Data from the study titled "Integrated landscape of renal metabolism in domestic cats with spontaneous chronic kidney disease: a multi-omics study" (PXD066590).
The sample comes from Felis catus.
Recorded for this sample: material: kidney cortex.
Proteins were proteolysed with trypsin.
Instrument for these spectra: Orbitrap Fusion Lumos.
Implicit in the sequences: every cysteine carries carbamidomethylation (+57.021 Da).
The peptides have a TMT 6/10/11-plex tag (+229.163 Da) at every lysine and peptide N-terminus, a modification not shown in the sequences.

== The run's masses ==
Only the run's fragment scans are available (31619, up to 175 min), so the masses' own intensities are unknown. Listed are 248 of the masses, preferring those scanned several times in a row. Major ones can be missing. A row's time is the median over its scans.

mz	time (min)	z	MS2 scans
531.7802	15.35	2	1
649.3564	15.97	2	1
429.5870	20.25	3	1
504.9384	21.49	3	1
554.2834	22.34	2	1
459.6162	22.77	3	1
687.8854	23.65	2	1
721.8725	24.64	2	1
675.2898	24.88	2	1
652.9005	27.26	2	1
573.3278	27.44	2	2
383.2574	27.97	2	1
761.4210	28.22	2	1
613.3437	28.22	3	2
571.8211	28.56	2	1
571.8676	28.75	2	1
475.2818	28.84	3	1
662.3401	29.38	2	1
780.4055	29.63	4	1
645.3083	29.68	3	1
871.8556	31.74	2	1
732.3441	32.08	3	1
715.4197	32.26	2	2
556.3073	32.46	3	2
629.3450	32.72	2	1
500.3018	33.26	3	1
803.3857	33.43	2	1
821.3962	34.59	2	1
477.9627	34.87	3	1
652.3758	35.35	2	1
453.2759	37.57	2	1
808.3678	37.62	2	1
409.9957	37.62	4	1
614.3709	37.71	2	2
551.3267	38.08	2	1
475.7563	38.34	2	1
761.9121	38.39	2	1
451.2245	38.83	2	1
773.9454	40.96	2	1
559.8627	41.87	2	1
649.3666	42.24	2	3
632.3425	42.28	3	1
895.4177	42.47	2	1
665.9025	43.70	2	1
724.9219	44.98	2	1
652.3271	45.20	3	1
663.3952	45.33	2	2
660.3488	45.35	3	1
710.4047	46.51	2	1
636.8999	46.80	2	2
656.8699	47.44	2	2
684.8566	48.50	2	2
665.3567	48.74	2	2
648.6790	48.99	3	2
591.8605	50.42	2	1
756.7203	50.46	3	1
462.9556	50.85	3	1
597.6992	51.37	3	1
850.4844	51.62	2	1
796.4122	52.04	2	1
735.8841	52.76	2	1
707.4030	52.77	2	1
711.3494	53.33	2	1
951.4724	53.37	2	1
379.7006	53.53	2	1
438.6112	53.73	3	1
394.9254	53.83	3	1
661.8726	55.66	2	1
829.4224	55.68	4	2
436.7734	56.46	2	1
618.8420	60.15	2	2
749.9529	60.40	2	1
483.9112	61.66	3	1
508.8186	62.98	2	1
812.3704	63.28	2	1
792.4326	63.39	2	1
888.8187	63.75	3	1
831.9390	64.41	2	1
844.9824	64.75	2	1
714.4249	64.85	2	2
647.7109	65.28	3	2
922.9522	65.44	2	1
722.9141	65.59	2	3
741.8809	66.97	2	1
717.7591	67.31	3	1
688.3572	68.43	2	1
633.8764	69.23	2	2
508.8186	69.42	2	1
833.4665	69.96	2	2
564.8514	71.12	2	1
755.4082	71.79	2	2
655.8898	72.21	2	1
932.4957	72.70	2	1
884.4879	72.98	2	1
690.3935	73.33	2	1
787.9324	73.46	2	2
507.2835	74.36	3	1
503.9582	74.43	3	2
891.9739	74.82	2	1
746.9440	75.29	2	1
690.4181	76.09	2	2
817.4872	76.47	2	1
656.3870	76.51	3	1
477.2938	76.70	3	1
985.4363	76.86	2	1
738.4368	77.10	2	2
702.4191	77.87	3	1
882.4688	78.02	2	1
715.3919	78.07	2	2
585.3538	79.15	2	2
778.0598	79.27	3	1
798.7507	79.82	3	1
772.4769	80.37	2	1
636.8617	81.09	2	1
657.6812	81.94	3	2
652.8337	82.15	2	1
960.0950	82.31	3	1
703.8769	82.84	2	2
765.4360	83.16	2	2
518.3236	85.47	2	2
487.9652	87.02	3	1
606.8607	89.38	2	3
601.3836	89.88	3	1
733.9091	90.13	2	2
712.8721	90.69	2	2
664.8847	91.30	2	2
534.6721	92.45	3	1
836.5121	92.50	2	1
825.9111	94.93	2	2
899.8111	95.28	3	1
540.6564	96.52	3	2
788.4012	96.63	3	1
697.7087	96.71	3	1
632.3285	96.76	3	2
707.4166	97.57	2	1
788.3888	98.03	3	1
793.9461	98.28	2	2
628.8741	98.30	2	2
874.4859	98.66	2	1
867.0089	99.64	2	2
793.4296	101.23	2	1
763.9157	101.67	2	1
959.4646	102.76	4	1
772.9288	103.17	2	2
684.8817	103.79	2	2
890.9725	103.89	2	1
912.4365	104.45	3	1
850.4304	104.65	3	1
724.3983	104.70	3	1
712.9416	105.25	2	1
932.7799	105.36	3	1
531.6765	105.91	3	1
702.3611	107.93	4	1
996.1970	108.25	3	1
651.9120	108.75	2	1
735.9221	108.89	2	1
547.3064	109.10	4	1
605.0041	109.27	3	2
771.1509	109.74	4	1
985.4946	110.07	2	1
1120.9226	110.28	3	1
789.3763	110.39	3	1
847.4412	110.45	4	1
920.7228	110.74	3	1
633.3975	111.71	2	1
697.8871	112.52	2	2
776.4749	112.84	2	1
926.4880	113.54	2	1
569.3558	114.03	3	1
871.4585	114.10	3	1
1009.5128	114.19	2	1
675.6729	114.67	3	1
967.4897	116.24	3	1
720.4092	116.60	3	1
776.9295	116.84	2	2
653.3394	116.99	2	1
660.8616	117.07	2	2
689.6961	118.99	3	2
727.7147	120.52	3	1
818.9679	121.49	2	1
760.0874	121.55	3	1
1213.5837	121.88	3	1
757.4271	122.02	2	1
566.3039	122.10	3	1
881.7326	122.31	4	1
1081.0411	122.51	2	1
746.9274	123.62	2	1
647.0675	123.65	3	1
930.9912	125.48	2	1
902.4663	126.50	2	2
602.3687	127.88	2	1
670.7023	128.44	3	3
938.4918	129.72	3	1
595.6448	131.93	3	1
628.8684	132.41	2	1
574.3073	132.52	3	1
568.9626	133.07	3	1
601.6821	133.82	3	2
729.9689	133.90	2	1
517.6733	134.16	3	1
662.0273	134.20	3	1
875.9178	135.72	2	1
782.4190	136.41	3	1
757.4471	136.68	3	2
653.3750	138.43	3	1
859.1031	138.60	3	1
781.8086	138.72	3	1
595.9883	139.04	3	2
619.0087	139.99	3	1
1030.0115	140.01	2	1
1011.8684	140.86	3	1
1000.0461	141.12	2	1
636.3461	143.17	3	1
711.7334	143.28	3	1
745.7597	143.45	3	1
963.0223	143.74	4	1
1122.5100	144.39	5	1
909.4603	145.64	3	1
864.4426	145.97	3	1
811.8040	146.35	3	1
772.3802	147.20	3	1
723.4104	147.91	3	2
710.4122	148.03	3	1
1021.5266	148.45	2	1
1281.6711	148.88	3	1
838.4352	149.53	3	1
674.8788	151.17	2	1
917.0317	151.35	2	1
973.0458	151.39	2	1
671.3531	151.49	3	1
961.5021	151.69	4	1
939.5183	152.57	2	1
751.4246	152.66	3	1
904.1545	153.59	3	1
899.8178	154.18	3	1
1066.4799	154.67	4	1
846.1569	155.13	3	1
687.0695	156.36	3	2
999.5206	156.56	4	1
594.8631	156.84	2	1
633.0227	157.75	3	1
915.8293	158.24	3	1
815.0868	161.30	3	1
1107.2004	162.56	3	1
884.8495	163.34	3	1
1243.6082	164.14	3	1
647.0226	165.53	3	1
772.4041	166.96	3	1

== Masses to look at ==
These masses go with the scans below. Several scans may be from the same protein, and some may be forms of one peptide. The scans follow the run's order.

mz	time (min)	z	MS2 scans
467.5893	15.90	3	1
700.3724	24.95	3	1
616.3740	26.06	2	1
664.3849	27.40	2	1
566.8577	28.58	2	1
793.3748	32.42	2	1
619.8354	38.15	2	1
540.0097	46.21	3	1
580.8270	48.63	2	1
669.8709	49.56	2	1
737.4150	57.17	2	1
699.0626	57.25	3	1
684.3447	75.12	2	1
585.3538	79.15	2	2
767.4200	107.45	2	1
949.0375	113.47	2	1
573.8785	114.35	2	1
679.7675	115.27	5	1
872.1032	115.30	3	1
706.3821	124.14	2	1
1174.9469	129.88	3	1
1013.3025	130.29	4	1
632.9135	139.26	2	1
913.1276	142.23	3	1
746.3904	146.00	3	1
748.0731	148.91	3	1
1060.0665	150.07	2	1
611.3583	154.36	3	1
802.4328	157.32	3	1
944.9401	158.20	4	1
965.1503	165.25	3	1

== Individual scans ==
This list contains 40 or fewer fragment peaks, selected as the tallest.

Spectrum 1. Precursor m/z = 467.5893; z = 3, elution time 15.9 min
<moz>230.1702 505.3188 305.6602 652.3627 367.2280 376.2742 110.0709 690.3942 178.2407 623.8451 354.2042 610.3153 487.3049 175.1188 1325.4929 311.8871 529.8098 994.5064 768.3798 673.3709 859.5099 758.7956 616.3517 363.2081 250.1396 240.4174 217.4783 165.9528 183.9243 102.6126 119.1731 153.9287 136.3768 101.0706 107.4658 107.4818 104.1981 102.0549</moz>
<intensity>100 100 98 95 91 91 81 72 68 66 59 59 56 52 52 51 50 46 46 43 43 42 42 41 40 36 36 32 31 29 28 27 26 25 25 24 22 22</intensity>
Identified fragments:
intact tag	230.1702
y2+	505.3188
b3++	305.6602
b1+	367.2280
y1+	376.2742
immonium H	110.0709
y4+	690.3942
b3+	610.3153
y2-H2O+	487.3049
b5+	768.3798
y4-NH3+	673.3709
y3-NH3+	616.3517
immonium Q	101.0706
immonium E	102.0549
Call: HQDTGQEK
Probability: 99%
Other contenders: none found

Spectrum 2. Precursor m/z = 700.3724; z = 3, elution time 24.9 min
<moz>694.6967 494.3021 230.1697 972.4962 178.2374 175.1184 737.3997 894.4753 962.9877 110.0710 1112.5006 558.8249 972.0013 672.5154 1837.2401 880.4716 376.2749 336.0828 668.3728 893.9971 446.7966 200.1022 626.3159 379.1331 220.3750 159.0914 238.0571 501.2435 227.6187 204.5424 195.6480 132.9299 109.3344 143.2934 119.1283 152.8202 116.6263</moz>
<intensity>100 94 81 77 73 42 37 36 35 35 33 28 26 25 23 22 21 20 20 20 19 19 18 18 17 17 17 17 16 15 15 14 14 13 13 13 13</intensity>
Identified fragments:
p-NH3+++	694.6967
b4++	494.3021
intact tag	230.1697
y1+	175.1184
b8++	737.3997
b10++	894.4753
b11++	962.9877
immonium H	110.0710
y8+	1112.5006
b5++	558.8249
y4+	626.3159
immonium W	159.0914
Call: RKEDEVEEWQHR
Probability: 90%
Other contenders: none found

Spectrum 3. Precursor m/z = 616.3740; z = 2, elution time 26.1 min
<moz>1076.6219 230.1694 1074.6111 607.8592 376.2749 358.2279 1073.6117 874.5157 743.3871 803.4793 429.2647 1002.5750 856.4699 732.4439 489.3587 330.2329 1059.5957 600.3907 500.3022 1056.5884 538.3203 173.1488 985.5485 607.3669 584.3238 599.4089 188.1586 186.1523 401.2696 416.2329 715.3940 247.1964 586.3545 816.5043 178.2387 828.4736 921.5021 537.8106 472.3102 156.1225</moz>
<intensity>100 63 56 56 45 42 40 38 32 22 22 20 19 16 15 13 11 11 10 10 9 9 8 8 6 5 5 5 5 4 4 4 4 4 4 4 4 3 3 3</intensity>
Identified fragments:
intact tag	230.1694
p-NH3++	607.8592
y1+	376.2749
b1+	358.2279
y6+	874.5157
b5+	743.3871
y5+	803.4793
b2+	429.2647
b6+	856.4699
y4+	732.4439
y2+	489.3587
a1+	330.2329
y3-NH3+	600.3907
b3+	500.3022
p-H2O++	607.3669
y3-H2O+	599.4089
a2+	401.2696
a5+	715.3940
a6+	828.4736
a3+	472.3102
Call: QAADQIK
Probability: 98%
Other contenders: none found

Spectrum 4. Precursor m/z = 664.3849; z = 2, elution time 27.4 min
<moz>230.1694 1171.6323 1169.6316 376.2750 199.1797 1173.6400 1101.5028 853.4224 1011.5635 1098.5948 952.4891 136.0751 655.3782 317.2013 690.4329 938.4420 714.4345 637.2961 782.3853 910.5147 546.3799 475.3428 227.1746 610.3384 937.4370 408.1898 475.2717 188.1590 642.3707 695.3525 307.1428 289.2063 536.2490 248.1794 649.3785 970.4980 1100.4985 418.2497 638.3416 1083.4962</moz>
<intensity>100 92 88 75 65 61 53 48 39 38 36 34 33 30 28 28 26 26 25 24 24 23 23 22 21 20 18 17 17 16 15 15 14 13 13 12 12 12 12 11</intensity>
Identified fragments:
intact tag	230.1694
y1+	376.2750
b7+	853.4224
y8+	1011.5635
b8+	952.4891
immonium Y	136.0751
p-H2O++	655.3782
b1+	317.2013
y5+	690.4329
b6+	782.3853
y7+	910.5147
y3+	546.3799
y2+	475.3428
b3+	475.2717
b5+	695.3525
a1+	289.2063
b2+	418.2497
Call: STGYGSAVK
Probability: 99%
Other contenders: none found

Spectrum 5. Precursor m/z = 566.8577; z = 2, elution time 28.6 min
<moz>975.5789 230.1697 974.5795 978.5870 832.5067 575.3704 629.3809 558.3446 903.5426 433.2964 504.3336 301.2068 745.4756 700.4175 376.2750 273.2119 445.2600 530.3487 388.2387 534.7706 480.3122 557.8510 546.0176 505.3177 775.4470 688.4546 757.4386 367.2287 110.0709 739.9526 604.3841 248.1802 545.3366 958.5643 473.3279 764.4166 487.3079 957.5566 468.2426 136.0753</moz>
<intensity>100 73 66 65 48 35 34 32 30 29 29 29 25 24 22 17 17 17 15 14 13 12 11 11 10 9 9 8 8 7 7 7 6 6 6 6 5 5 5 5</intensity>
Identified fragments:
intact tag	230.1697
y7+	832.5067
y4+	575.3704
b5+	629.3809
b4+	558.3446
y2+	433.2964
y3+	504.3336
b1+	301.2068
y6+	745.4756
b6+	700.4175
y1+	376.2750
a1+	273.2119
b3+	445.2600
a4+	530.3487
b2+	388.2387
p-H2O++	557.8510
y5+	688.4546
b7+	757.4386
y3-NH3+	487.3079
Call: ASGLAAGK
Probability: 99%
Other contenders: none found

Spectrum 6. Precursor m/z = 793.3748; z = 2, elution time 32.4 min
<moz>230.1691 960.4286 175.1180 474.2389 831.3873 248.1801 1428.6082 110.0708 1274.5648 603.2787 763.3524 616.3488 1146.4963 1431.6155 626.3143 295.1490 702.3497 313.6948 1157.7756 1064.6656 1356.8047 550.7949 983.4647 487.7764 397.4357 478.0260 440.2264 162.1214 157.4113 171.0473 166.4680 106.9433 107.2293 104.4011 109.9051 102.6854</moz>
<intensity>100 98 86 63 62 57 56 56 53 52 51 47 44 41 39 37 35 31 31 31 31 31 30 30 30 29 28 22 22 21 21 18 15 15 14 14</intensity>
Identified fragments:
intact tag	230.1691
b6+	960.4286
y1+	175.1180
b2+	474.2389
b5+	831.3873
immonium H	110.0708
b8+	1274.5648
b3+	603.2787
b7+	1146.4963
y4+	626.3143
y2-NH3+	295.1490
b4+	702.3497
y7+	983.4647
Call: EDEVEEWQHR
Probability: 99%
Other contenders: none found

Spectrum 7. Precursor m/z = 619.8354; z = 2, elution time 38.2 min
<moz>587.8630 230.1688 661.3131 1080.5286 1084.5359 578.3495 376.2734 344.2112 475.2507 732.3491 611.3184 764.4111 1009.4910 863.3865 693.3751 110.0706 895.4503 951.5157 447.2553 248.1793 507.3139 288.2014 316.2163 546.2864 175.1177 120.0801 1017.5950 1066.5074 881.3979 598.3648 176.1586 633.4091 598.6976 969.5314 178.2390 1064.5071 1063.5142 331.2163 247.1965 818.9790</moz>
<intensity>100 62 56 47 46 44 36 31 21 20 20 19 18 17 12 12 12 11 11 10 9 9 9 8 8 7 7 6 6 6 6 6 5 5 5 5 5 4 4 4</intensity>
Identified fragments:
intact tag	230.1688
b4+	661.3131
y3+	578.3495
y1+	376.2734
b1+	344.2112
b2+	475.2507
b5+	732.3491
p-NH3++	611.3184
y5+	764.4111
b6+	863.3865
y4+	693.3751
y6+	895.4503
a2+	447.2553
y2+	507.3139
a1+	316.2163
b3+	546.2864
Call: NMADAMK
Probability: 99%
Other contenders: none found

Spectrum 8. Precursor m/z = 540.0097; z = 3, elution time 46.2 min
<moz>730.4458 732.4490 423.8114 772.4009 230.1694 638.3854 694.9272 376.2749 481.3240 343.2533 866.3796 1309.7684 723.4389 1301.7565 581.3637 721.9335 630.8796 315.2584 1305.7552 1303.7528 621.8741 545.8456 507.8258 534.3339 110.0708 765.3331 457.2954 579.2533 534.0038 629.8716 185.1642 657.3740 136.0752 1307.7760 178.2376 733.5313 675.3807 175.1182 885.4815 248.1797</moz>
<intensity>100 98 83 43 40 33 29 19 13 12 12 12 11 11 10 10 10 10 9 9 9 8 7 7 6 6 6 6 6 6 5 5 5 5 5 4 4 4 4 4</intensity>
Identified fragments:
y3++	423.8114
b5+	772.4009
intact tag	230.1694
y7++	638.3854
y1+	376.2749
y4++	481.3240
b1+	343.2533
y6++	581.3637
a1+	315.2584
b7++	621.8741
y5++	545.8456
p-NH3+++	534.3339
b2+	457.2954
p-H2O+++	534.0038
y7-NH3++	629.8716
b4+	657.3740
y2+	733.5313
b6+	885.4815
Call: LNAEDIKK
Probability: 99%
Other contenders: none found

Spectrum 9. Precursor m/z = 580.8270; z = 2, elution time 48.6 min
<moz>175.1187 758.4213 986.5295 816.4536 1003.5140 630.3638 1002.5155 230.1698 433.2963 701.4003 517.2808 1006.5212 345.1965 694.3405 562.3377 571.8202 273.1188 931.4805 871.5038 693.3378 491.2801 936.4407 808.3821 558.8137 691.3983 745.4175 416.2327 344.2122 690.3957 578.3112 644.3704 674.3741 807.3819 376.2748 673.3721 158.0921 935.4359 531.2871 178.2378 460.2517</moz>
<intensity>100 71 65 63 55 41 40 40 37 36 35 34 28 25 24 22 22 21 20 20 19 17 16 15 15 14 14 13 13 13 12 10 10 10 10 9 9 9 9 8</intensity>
Identified fragments:
y1+	175.1187
b6+	758.4213
b8+	986.5295
y8+	816.4536
b4+	630.3638
intact tag	230.1698
b5+	701.4003
b3+	517.2808
b1+	345.1965
p-H2O++	571.8202
y2-NH3+	273.1188
b7+	871.5038
y7+	745.4175
b2+	416.2327
y6+	644.3704
y1-NH3+	158.0921
y5+	531.2871
y4+	460.2517
Call: DATLAGLDR
Probability: 99%
Other contenders: none found

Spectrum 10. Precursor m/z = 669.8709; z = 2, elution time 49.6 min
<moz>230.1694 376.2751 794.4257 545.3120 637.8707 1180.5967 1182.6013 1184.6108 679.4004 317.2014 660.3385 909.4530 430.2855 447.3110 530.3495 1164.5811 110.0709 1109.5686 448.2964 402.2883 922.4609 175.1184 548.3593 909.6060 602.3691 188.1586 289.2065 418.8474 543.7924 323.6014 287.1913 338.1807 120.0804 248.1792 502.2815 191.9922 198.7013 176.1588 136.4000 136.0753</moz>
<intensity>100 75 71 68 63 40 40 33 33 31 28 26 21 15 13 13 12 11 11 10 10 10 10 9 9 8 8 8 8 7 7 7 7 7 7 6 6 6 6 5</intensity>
Identified fragments:
intact tag	230.1694
y1+	376.2751
y5+	794.4257
b3+	545.3120
y4+	679.4004
b1+	317.2014
b4+	660.3385
y6+	909.4530
b2+	430.2855
y2+	447.3110
y3-H2O+	530.3495
a2+	402.2883
y3+	548.3593
a1+	289.2065
Call: SLN[Deamidated]DMTAK
Probability: 99%
Other contenders: none found

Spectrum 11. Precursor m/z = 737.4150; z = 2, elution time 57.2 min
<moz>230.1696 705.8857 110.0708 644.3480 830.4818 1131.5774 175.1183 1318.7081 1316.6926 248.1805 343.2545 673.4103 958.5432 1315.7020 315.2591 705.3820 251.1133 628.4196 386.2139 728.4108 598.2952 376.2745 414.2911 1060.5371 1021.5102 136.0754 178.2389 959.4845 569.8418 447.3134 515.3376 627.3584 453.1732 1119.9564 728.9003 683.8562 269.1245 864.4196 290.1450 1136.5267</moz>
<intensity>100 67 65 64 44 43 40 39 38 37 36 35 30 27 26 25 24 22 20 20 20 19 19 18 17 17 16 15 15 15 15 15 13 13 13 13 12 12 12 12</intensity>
Identified fragments:
intact tag	230.1696
y5+	644.3480
b6+	830.4818
y10+	1131.5774
y1+	175.1183
b1+	343.2545
b7+	958.5432
a1+	315.2591
b4+	628.4196
p-H2O++	728.4108
b2+	414.2911
y9+	1060.5371
y8+	959.4845
b3+	515.3376
p-NH3++	728.9003
Call: LATLSDQVNQR
Probability: 99%
Other contenders: none found

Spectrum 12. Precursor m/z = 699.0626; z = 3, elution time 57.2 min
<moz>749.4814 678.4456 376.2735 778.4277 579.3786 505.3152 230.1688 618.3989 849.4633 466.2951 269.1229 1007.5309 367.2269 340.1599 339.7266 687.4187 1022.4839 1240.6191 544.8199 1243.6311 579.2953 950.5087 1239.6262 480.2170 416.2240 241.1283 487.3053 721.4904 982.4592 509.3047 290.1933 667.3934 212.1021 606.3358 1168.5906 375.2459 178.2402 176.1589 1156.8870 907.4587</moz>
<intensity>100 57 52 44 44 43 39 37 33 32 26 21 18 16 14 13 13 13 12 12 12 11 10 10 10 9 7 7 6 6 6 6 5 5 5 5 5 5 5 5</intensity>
Identified fragments:
b5+	749.4814
b4+	678.4456
y1+	376.2735
y4+	778.4277
b3+	579.3786
y2+	505.3152
intact tag	230.1688
y3+	618.3989
y5+	849.4633
b2+	466.2951
PGN internal	269.1229
y7+	1007.5309
b1+	367.2269
APGN internal	340.1599
b4++	339.7266
b9++	544.8199
y6+	950.5087
y2-H2O+	487.3053
a5+	721.4904
b8++	509.3047
b3++	290.1933
b5++	375.2459
Call: HVLVAPGNAGTACLEK
Probability: 99%
Other contenders: none found

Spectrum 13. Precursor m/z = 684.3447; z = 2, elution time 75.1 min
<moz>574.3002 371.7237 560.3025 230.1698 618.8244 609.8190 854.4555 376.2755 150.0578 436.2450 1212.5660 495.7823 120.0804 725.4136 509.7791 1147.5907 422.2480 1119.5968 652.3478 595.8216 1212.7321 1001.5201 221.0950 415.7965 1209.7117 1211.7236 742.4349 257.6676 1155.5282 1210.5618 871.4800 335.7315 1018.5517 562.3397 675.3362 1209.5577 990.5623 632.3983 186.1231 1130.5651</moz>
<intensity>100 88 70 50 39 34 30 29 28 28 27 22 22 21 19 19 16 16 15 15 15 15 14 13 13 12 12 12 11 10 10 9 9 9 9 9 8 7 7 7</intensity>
Identified fragments:
b7++	574.3002
b4++	371.7237
intact tag	230.1698
b8++	609.8190
b5-NH3+	854.4555
y1+	150.0578
b5++	436.2450
immonium F	120.0804
b4-NH3+	725.4136
b6++	509.7791
b7+	1147.5907
a7+	1119.5968
b6-NH3+	1001.5201
y2+	221.0950
b4+	742.4349
b5+	871.4800
b6+	1018.5517
p-H2O++	675.3362
a6+	990.5623
b7-NH3+	1130.5651
Call: QRIDEFEAM
Probability: 99%
Other contenders: none found

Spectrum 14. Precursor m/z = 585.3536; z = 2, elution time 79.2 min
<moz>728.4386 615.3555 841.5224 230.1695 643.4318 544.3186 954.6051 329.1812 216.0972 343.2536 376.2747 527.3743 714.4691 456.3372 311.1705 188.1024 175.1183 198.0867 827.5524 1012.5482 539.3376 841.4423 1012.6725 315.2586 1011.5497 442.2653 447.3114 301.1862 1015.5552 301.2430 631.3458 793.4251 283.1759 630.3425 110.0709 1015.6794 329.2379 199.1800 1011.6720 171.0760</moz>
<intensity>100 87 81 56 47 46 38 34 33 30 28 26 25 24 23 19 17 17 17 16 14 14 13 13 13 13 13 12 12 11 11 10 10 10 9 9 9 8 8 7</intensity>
Identified fragments: none made
Call: no confident match

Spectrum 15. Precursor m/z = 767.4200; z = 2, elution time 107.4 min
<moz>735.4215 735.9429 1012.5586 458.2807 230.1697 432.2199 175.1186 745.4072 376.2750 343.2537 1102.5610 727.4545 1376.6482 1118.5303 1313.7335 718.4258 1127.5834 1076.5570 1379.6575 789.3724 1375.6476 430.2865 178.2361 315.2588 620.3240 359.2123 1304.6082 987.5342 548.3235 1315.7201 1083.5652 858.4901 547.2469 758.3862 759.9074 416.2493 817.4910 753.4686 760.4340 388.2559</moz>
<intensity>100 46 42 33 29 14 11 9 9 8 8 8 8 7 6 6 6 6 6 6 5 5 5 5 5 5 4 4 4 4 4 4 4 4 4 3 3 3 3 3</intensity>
Identified fragments:
p-CH4SO++	735.4215
y10-CH4SO+	1012.5586
b2+	458.2807
intact tag	230.1697
y1+	175.1186
b1+	343.2537
y11-CH4SO+	1127.5834
y10+	1076.5570
a2+	430.2865
a1+	315.2588
b9-CH4SO+	1083.5652
Call: IDPSIM[Oxidation]GGMIVR
Probability: 55%
Other contenders: IDPSIMGGM[Oxidation]IVR [35%]
Positional isomers that this scan does not fully resolve.

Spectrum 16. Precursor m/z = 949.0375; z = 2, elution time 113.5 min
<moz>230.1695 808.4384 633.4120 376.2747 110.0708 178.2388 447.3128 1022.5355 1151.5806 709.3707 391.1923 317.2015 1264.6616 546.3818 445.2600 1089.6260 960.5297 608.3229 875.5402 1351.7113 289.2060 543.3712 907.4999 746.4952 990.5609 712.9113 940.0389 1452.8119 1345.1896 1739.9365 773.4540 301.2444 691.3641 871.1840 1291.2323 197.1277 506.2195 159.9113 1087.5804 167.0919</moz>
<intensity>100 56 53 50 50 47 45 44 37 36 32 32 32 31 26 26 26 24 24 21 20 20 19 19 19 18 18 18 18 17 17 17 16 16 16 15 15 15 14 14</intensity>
Identified fragments:
intact tag	230.1695
b5+	808.4384
y4+	633.4120
y1+	376.2747
y2+	447.3128
b7+	1022.5355
b8+	1151.5806
b4+	709.3707
b1+	317.2015
b9+	1264.6616
y3+	546.3818
b2+	445.2600
y8+	1089.6260
b3+	608.3229
y6+	875.5402
a1+	289.2060
b6+	907.4999
y5+	746.4952
y7+	990.5609
p-H2O++	940.0389
y11+	1452.8119
b4-H2O+	691.3641
Call: SQYTVVDEISVAK
Probability: 99%
Other contenders: none found

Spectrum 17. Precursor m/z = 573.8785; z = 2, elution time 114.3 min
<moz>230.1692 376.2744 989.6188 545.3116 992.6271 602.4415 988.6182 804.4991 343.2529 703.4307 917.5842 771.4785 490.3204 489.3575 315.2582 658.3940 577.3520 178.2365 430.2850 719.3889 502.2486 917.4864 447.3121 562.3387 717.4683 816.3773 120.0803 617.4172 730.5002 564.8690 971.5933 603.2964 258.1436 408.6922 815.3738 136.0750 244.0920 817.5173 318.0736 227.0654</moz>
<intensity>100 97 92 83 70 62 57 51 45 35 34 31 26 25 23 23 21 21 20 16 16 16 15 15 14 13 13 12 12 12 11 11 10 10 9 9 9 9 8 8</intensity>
Identified fragments: none made
Call: no reliable match

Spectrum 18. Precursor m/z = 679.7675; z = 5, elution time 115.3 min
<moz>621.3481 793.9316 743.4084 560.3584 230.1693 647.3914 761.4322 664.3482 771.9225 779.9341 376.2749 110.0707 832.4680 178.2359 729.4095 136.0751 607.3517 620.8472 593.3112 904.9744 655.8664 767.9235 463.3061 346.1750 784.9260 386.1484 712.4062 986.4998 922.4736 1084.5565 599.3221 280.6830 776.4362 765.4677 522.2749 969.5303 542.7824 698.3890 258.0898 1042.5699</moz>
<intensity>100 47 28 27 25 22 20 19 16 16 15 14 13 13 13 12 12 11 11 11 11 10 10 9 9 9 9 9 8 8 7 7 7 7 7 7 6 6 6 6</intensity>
Identified fragments:
b7++	621.3481
b10++	793.9316
b9++	743.4084
y3+	560.3584
intact tag	230.1693
y4+	647.3914
y5+	761.4322
b4+	664.3482
y1+	376.2749
immonium H	110.0707
y6+	832.4680
immonium Y	136.0751
b3+	593.3112
y14++	904.9744
y10++	655.8664
y12-NH3++	767.9235
y2+	463.3061
PFT internal	346.1750
b10-H2O++	784.9260
PCQ internal	386.1484
y11++	712.4062
b13++	986.4998
b12++	922.4736
y8+	1084.5565
y9++	599.3221
y3++	280.6830
y12++	776.4362
b2+	522.2749
y7+	969.5303
y8++	542.7824
PC internal	258.0898
Call: YEAAYGKPFTPCQLLIDHANSPSK
Probability: 99%
Other contenders: none found

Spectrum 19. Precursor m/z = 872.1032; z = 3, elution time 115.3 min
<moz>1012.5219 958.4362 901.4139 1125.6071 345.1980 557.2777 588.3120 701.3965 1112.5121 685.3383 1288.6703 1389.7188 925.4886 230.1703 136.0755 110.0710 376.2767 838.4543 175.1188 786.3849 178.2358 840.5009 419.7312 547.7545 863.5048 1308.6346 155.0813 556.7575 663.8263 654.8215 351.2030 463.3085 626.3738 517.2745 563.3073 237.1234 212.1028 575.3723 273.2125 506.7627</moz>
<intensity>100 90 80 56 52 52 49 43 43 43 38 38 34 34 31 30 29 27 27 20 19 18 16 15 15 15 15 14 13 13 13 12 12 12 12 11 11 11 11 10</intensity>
Identified fragments:
y9+	1012.5219
b7+	958.4362
b6+	901.4139
y10+	1125.6071
b1+	345.1980
b3+	557.2777
y5+	588.3120
y6+	701.3965
b9+	1112.5121
b4+	685.3383
y11+	1288.6703
y12+	1389.7188
y8+	925.4886
intact tag	230.1703
immonium Y	136.0755
immonium H	110.0710
y7+	838.4543
y1+	175.1188
b5+	786.3849
y7++	419.7312
b11-H2O+	1308.6346
GP internal	155.0813
y6++	351.2030
y4+	517.2745
y10++	563.3073
GPG internal	212.1028
y9++	506.7627
Call: DPDQTDGPGLTYLSSHIANVER
Probability: 99%
Other contenders: none found

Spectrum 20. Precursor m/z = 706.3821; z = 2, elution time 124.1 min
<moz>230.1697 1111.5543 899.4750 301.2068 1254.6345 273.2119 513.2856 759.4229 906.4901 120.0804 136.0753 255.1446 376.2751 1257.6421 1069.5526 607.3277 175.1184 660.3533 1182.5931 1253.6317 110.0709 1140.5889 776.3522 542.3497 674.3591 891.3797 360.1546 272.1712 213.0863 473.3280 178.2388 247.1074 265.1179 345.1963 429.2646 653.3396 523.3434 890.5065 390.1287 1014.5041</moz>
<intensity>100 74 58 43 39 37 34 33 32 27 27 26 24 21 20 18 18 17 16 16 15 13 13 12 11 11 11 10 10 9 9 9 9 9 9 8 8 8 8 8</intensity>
Identified fragments:
intact tag	230.1697
y9+	1111.5543
y7+	899.4750
b1+	301.2068
a1+	273.2119
b3+	513.2856
b5+	759.4229
b6+	906.4901
immonium F	120.0804
immonium Y	136.0753
y2-NH3+	255.1446
b7+	1069.5526
y1+	175.1184
b4+	660.3533
b8+	1140.5889
PDF internal	360.1546
y2+	272.1712
PD internal	213.0863
y5+	653.3396
y8+	1014.5041
Call: APDFVFYAPR
Probability: 99%
Other contenders: none found

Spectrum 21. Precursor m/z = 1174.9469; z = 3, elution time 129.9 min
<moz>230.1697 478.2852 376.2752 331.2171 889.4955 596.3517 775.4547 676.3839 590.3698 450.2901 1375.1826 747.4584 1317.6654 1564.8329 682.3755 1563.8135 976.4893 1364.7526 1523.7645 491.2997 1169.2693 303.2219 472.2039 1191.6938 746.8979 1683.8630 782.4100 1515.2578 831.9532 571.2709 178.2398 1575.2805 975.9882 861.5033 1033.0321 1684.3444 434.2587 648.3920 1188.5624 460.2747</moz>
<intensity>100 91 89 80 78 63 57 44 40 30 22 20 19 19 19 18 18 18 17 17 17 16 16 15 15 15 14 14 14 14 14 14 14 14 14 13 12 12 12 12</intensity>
Identified fragments:
intact tag	230.1697
b2+	478.2852
y1+	376.2752
b1+	331.2171
b6+	889.4955
y6++	596.3517
b5+	775.4547
b4+	676.3839
y3+	590.3698
a2+	450.2901
a5+	747.4584
y20++	1317.6654
y8++	682.3755
y10+	1563.8135
y13++ isotope	976.4893
y2+	491.2997
p-NH3+++	1169.2693
a1+	303.2219
PSTGE internal	472.2039
y6+	1191.6938
y9++	746.8979
y10++	782.4100
y11++	831.9532
PSTGEV internal	571.2709
y13++	975.9882
a6+	861.5033
a4+	648.3920
b2-H2O+	460.2747
Call: TFPTVNPSTGEVICQVAEGDKEDVDK
Probability: 99%
Other contenders: none found

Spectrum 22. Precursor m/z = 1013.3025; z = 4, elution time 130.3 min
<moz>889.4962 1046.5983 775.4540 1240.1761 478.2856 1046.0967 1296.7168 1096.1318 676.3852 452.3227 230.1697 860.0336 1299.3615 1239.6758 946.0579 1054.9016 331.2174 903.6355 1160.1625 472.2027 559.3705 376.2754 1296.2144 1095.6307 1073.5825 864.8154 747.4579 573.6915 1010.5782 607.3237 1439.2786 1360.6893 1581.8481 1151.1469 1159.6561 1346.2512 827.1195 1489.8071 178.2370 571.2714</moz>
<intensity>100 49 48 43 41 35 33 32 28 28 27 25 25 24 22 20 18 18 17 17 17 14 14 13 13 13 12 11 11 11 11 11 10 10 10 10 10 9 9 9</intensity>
Relative to scan 21, the neutral mass is about 527.36 Da heavier. Shared peaks include that scan's b1+, b2+, b4+, b5+, b6+ and y1+. Shifted by that mass, divided by the ion's charge: that scan's y6++ to 860.0336 (y9++ here), y8++ to 946.0579 (y11++ here), y9++ to 1010.5782 (y12++ here), y10++ to 1046.0967 (y13++ here), y11++ to 1095.6307 (y14++ here).
Identified fragments:
b6+	889.4962
y13++ isotope	1046.5983
b5+	775.4540
y16++ isotope	1240.1761
b2+	478.2856
y13++	1046.0967
y17++ isotope	1296.7168
y14++ isotope	1096.1318
b4+	676.3852
y4++	452.3227
intact tag	230.1697
y9++	860.0336
y16++	1239.6758
y11++	946.0579
b1+	331.2174
y4+	903.6355
y15++ isotope	1160.1625
PSTGE internal	472.2027
y6++	559.3705
y1+	376.2754
y17++	1296.2144
y14++	1095.6307
b8+	1073.5825
a5+	747.4579
y9+++	573.6915
y12++	1010.5782
b11+	1360.6893
y15-NH3++	1151.1469
y15++	1159.6561
PSTGEV internal	571.2714
Call: TFPTVNPSTGEVICQVAEGDKEDVDKAVK
Probability: 99%
Other contenders: none found

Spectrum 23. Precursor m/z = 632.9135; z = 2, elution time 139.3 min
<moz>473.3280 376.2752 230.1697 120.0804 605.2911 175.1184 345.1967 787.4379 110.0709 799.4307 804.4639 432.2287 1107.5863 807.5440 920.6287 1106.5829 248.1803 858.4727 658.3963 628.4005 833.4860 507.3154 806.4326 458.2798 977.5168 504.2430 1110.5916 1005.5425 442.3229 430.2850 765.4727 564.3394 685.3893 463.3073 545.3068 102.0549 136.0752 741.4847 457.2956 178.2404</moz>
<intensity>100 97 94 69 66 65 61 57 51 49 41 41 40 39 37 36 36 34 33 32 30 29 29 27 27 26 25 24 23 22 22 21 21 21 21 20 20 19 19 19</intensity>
Identified fragments:
intact tag	230.1697
y1+	175.1184
b1+	345.1967
y7+	807.5440
y8+	920.6287
b2+	458.2798
a2+	430.2850
b5+	765.4727
Call: DLPPILLVR
Probability: 70%
Other contenders: none found

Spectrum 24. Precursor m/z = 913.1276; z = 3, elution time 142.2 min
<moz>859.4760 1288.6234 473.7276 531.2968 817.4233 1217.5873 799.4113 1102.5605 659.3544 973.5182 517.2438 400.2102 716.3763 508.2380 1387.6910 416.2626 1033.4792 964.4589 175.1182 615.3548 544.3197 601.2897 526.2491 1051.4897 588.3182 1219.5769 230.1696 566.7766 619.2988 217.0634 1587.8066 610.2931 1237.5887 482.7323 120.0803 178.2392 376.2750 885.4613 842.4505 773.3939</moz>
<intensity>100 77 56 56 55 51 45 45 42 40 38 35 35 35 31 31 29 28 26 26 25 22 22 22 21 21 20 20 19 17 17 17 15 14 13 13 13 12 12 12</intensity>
Identified fragments:
y8+	859.4760
y12+	1288.6234
b3+	531.2968
b7+	817.4233
y11+	1217.5873
b7-H2O+	799.4113
y10+	1102.5605
b5+	659.3544
y9+	973.5182
b6+	716.3763
y13+	1387.6910
b9-H2O+	1033.4792
b8+	964.4589
y1+	175.1182
y6+	615.3548
y5+	544.3197
b9+	1051.4897
b4+	588.3182
b11-H2O+	1219.5769
intact tag	230.1696
y15+	1587.8066
b11+	1237.5887
immonium F	120.0803
y8-NH3+	842.4505
Call: VSN[Deamidated]GAGTM[Oxidation]SVSLVADENPFAQGALR
Probability: 95%
Other contenders: none found

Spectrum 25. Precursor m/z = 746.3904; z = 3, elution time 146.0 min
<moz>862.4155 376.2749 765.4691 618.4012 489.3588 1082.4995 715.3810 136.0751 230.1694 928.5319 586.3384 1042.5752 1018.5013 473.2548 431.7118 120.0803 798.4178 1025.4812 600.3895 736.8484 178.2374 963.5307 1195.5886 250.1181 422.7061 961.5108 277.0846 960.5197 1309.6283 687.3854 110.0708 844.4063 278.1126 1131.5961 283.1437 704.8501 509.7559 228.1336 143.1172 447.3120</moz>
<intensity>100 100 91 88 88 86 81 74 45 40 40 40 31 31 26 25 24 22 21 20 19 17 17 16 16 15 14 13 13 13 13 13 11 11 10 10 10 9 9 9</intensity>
Identified fragments:
b5+	862.4155
y1+	376.2749
y4+	765.4691
y3+	618.4012
y2+	489.3588
b7+	1082.4995
b4+	715.3810
immonium Y	136.0751
intact tag	230.1694
y5+	928.5319
b3+	586.3384
y6+	1042.5752
b7-CH4SO+	1018.5013
b2+	473.2548
immonium F	120.0803
b5-CH4SO+	798.4178
b6+	1025.4812
y3-H2O+	600.3895
b8+	1195.5886
NY-CO internal	250.1181
EM[Oxidation] internal	277.0846
b9+	1309.6283
a4+	687.3854
b5-H2O+	844.4063
NY internal	278.1126
IN internal	228.1336
Call: QDLEM[Oxidation]YGINYFEIK
Probability: 99%
Other contenders: none found

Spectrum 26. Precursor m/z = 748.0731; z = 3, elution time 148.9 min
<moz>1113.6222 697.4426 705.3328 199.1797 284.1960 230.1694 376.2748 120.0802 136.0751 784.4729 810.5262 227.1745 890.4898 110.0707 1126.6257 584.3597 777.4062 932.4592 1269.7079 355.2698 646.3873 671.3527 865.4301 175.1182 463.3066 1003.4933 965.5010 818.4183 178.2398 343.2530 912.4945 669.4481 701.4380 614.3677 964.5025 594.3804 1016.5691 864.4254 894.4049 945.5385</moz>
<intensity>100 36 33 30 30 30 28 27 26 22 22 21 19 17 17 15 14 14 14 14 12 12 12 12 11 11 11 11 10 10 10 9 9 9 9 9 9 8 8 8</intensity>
Identified fragments:
b5+	697.4426
y6+	705.3328
intact tag	230.1694
b6+	810.5262
b9+	1126.6257
b4+	584.3597
y8+	932.4592
y1+	175.1182
y9+	1003.4933
y7+	818.4183
b1+	343.2530
a5+	669.4481
Call: IGPSILNSDLANLGAECLR
Probability: 99%
Other contenders: none found

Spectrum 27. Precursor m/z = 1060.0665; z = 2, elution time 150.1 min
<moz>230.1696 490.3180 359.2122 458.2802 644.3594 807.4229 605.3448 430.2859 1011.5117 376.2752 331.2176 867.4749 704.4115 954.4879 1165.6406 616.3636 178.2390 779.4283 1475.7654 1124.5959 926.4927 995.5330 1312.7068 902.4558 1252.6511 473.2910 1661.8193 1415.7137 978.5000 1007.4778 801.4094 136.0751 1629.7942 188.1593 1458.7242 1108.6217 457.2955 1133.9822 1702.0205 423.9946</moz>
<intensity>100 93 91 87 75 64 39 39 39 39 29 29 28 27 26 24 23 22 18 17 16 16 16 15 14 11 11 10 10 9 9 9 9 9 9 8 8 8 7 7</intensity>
Identified fragments:
intact tag	230.1696
y2+	490.3180
b1+	359.2122
b2+	458.2802
b3+	644.3594
b4+	807.4229
y3+	605.3448
a2+	430.2859
b6+	1011.5117
y1+	376.2752
a1+	331.2176
y5+	867.4749
y4+	704.4115
b5+	954.4879
y8+	1165.6406
a3+	616.3636
a4+	779.4283
y10+	1475.7654
b7+	1124.5959
a5+	926.4927
y6+	995.5330
y9+	1312.7068
b8+	1252.6511
y2-NH3+	473.2910
b9+	1415.7137
y6-NH3+	978.5000
immonium Y	136.0751
y7+	1108.6217
Call: EVWYFGLQYVDNK
Probability: 99%
Other contenders: none found

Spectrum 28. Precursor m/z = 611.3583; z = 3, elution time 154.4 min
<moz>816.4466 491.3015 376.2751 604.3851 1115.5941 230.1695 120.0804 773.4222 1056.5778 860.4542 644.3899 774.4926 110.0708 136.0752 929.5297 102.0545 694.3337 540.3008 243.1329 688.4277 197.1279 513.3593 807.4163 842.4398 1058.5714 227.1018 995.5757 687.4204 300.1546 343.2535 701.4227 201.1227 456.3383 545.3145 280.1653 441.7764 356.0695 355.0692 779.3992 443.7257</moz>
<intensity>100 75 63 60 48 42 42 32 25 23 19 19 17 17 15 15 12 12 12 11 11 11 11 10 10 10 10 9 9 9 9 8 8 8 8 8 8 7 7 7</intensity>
Identified fragments:
b6+	816.4466
y2+	491.3015
y1+	376.2751
y3+	604.3851
b9+	1115.5941
intact tag	230.1695
y5+	774.4926
b7+	929.5297
immonium E	102.0545
IE internal	243.1329
b3+	513.3593
b8+	1058.5714
IEG internal	300.1546
b1+	343.2535
b5+	701.4227
b2+	456.3383
Call: LLGMGDIEGLIDK
Probability: 99%
Other contenders: none found

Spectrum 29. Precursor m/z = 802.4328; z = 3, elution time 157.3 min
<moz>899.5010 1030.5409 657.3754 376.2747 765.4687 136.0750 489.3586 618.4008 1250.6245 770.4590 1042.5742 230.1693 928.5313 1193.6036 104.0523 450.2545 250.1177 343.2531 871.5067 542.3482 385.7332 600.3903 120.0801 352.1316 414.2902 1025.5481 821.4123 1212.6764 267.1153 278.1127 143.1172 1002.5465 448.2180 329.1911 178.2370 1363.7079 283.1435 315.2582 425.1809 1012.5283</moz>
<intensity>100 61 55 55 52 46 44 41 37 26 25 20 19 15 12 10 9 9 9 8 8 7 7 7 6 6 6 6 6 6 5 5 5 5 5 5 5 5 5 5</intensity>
Against scan 25, this peptide measures about 168.13 Da heavier. Shared peaks include that scan's y1+, y2+, y3+, y4+, y5+ and y6+. Moved by the same mass: scan 25's b5+ to 1030.5409 (b7+ here), b6+ to 1193.6036 (b8+ here), b7+ to 1250.6245 (b9+ here), b8+ to 1363.7079 (b10+ here).
Identified fragments:
b6+	899.5010
b7+	1030.5409
b4+	657.3754
y1+	376.2747
y4+	765.4687
immonium Y	136.0750
y2+	489.3586
y3+	618.4008
b9+	1250.6245
b5+	770.4590
y6+	1042.5742
intact tag	230.1693
y5+	928.5313
b8+	1193.6036
immonium M	104.0523
NY-CO internal	250.1177
b1+	343.2531
a6+	871.5067
b3+	542.3482
y3-H2O+	600.3903
immonium F	120.0801
MYG internal	352.1316
b2+	414.2902
y6-NH3+	1025.5481
y8+	1212.6764
NY internal	278.1127
a7+	1002.5465
YGIN internal	448.2180
b10+	1363.7079
a1+	315.2582
NYF internal	425.1809
b7-H2O+	1012.5283
Call: IAQDLEMYGINYFEIK
Probability: 99%
Other contenders: none found

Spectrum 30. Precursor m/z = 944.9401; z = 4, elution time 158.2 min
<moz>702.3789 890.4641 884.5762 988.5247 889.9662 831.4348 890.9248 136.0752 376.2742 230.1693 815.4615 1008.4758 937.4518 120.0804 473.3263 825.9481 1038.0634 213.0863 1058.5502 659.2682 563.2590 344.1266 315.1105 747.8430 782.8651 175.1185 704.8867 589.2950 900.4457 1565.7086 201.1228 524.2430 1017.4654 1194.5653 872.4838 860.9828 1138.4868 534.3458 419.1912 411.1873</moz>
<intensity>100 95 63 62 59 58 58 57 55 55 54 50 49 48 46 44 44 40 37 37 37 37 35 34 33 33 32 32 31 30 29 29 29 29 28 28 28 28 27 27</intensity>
Identified fragments:
b5+	702.3789
immonium Y	136.0752
intact tag	230.1693
b6+	815.4615
y9+	937.4518
immonium F	120.0804
b9+	1058.5502
PPGEYD internal	659.2682
y5+	563.2590
MPD internal	344.1266
y1+	175.1185
b4+	589.2950
b7+	872.4838
Call: AGCALLGGETAEMPDMYPPGEYDLAGFAVGAMER picked at isotope +1
Probability: 90%
Other contenders: none found

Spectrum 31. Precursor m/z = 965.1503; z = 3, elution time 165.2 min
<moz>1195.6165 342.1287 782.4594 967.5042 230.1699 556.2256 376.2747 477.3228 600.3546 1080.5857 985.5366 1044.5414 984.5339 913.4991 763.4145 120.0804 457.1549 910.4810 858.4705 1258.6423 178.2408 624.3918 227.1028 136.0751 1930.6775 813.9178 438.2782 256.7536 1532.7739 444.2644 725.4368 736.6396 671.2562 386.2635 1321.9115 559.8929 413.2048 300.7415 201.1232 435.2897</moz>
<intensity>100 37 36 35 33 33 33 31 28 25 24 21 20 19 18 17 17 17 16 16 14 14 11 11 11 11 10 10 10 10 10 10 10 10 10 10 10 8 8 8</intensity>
Identified fragments:
b9+	1195.6165
DPE internal	342.1287
y5+	782.4594
b7+	967.5042
intact tag	230.1699
PEDVD internal	556.2256
y1+	376.2747
y2+	477.3228
b4+	600.3546
b8+	1080.5857
y7+	1044.5414
y6+	913.4991
b5+	763.4145
immonium F	120.0804
DPED internal	457.1549
b6+	910.4810
y9+	1258.6423
y3+	624.3918
PE internal	227.1028
immonium Y	136.0751
y4+	725.4368
b2+	386.2635
Call: GVVDYFGLDPEDVDVMMGTFTK
Probability: 99%
Other contenders: none found

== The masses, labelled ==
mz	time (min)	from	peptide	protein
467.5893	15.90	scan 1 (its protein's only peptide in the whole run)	HQDTGQEK	ARHGAP12 (rests on one peptide)
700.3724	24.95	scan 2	RKEDEVEEWQHR	EZR
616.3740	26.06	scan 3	QAADQIK	EZR
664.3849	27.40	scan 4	STGYGSAVK	ADH1C
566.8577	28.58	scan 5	ASGLAAGK	GART
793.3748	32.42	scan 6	EDEVEEWQHR	EZR
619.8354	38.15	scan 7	NMADAMK	ACLY
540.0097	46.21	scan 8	LNAEDIKK	ACLY
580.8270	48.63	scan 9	DATLAGLDR	HADHA
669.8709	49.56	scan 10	SLN[Deamidated]DMTAK	ATP5PO
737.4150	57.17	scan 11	LATLSDQVNQR	MYO18A
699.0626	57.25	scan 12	HVLVAPGNAGTACLEK	GART
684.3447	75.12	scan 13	QRIDEFEAM	EZR
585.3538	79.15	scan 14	not assigned	-
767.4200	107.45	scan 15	IDPSIM[Oxidation]GGMIVR (site uncertain)	ATP5PO
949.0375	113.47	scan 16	SQYTVVDEISVAK	ADH1C
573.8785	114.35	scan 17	not assigned	-
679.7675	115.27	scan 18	YEAAYGKPFTPCQLLIDHANSPSK	HADHA
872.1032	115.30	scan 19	DPDQTDGPGLTYLSSHIANVER	GSN
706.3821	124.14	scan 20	APDFVFYAPR	EZR
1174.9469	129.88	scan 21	TFPTVNPSTGEVICQVAEGDKEDVDK	ALDH2
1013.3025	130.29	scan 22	TFPTVNPSTGEVICQVAEGDKEDVDKAVK	ALDH2
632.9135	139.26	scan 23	DLPPILLVR (uncertain)	SLC12A2, if the peptide is right
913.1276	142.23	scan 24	VSN[Deamidated]GAGTM[Oxidation]SVSLVADENPFAQGALR	GSN
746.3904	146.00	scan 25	QDLEM[Oxidation]YGINYFEIK	EZR
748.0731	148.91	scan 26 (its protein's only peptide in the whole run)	IGPSILNSDLANLGAECLR	RPE (rests on one peptide)
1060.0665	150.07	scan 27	EVWYFGLQYVDNK	EZR
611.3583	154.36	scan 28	LLGMGDIEGLIDK	SRP54
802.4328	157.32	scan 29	IAQDLEMYGINYFEIK	EZR
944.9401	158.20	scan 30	AGCALLGGETAEMPDMYPPGEYDLAGFAVGAMER picked at isotope +1	GART
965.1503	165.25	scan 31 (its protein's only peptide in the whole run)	GVVDYFGLDPEDVDVMMGTFTK	SPTLC2 (rests on one peptide)

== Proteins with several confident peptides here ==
- Scans 2, 3, 6, 13, 20, 25, 27 and 29: 8 peptides of FERM domain-containing protein (EZR, A0ABI7YAT5). These scans cover residues 41-53, 194-209, 264-273, 406-412, 437-448 and 578-586 of its 586 residues.
- Scans 4 and 16: 2 peptides of alcohol dehydrogenase (ADH1C, A0ABI7ZWV5). These scans cover residues 148-160 and 178-186 of its 375 residues.
- Scans 5, 12 and 30: 3 peptides of Trifunctional purine biosynthetic protein adenosine-3 (GART, A0ABI7YY15). These scans cover residues 29-44, 149-156 and 562-595 of its 1009 residues.
- Scans 7 and 8: 2 peptides of ATP-citrate synthase (ACLY, A0ABI8A244). These scans cover residues 174-181 and 569-575 of its 1115 residues.
- Scans 9 and 18: 2 peptides of enoyl-CoA hydratase (HADHA, A0ABI7XMS2). These scans cover residues 391-399 and 764-787 of its 791 residues.
- Scans 10 and 15: 2 peptides of ATP synthase peripheral stalk subunit OSCP, mitochondrial (ATP5PO, A0ABI7YNG7). These scans cover residues 91-98 and 177-188 of its 214 residues.
- Scans 19 and 24: 2 peptides of Gelsolin (GSN, A0ABI7X3H6). These scans cover residues 312-336 and 407-428 of its 791 residues.
- Scans 21 and 22: 2 peptides of Aldehyde dehydrogenase domain-containing protein (ALDH2, A0ABI8ADG5). These scans cover residues 53-81 of its 596 residues.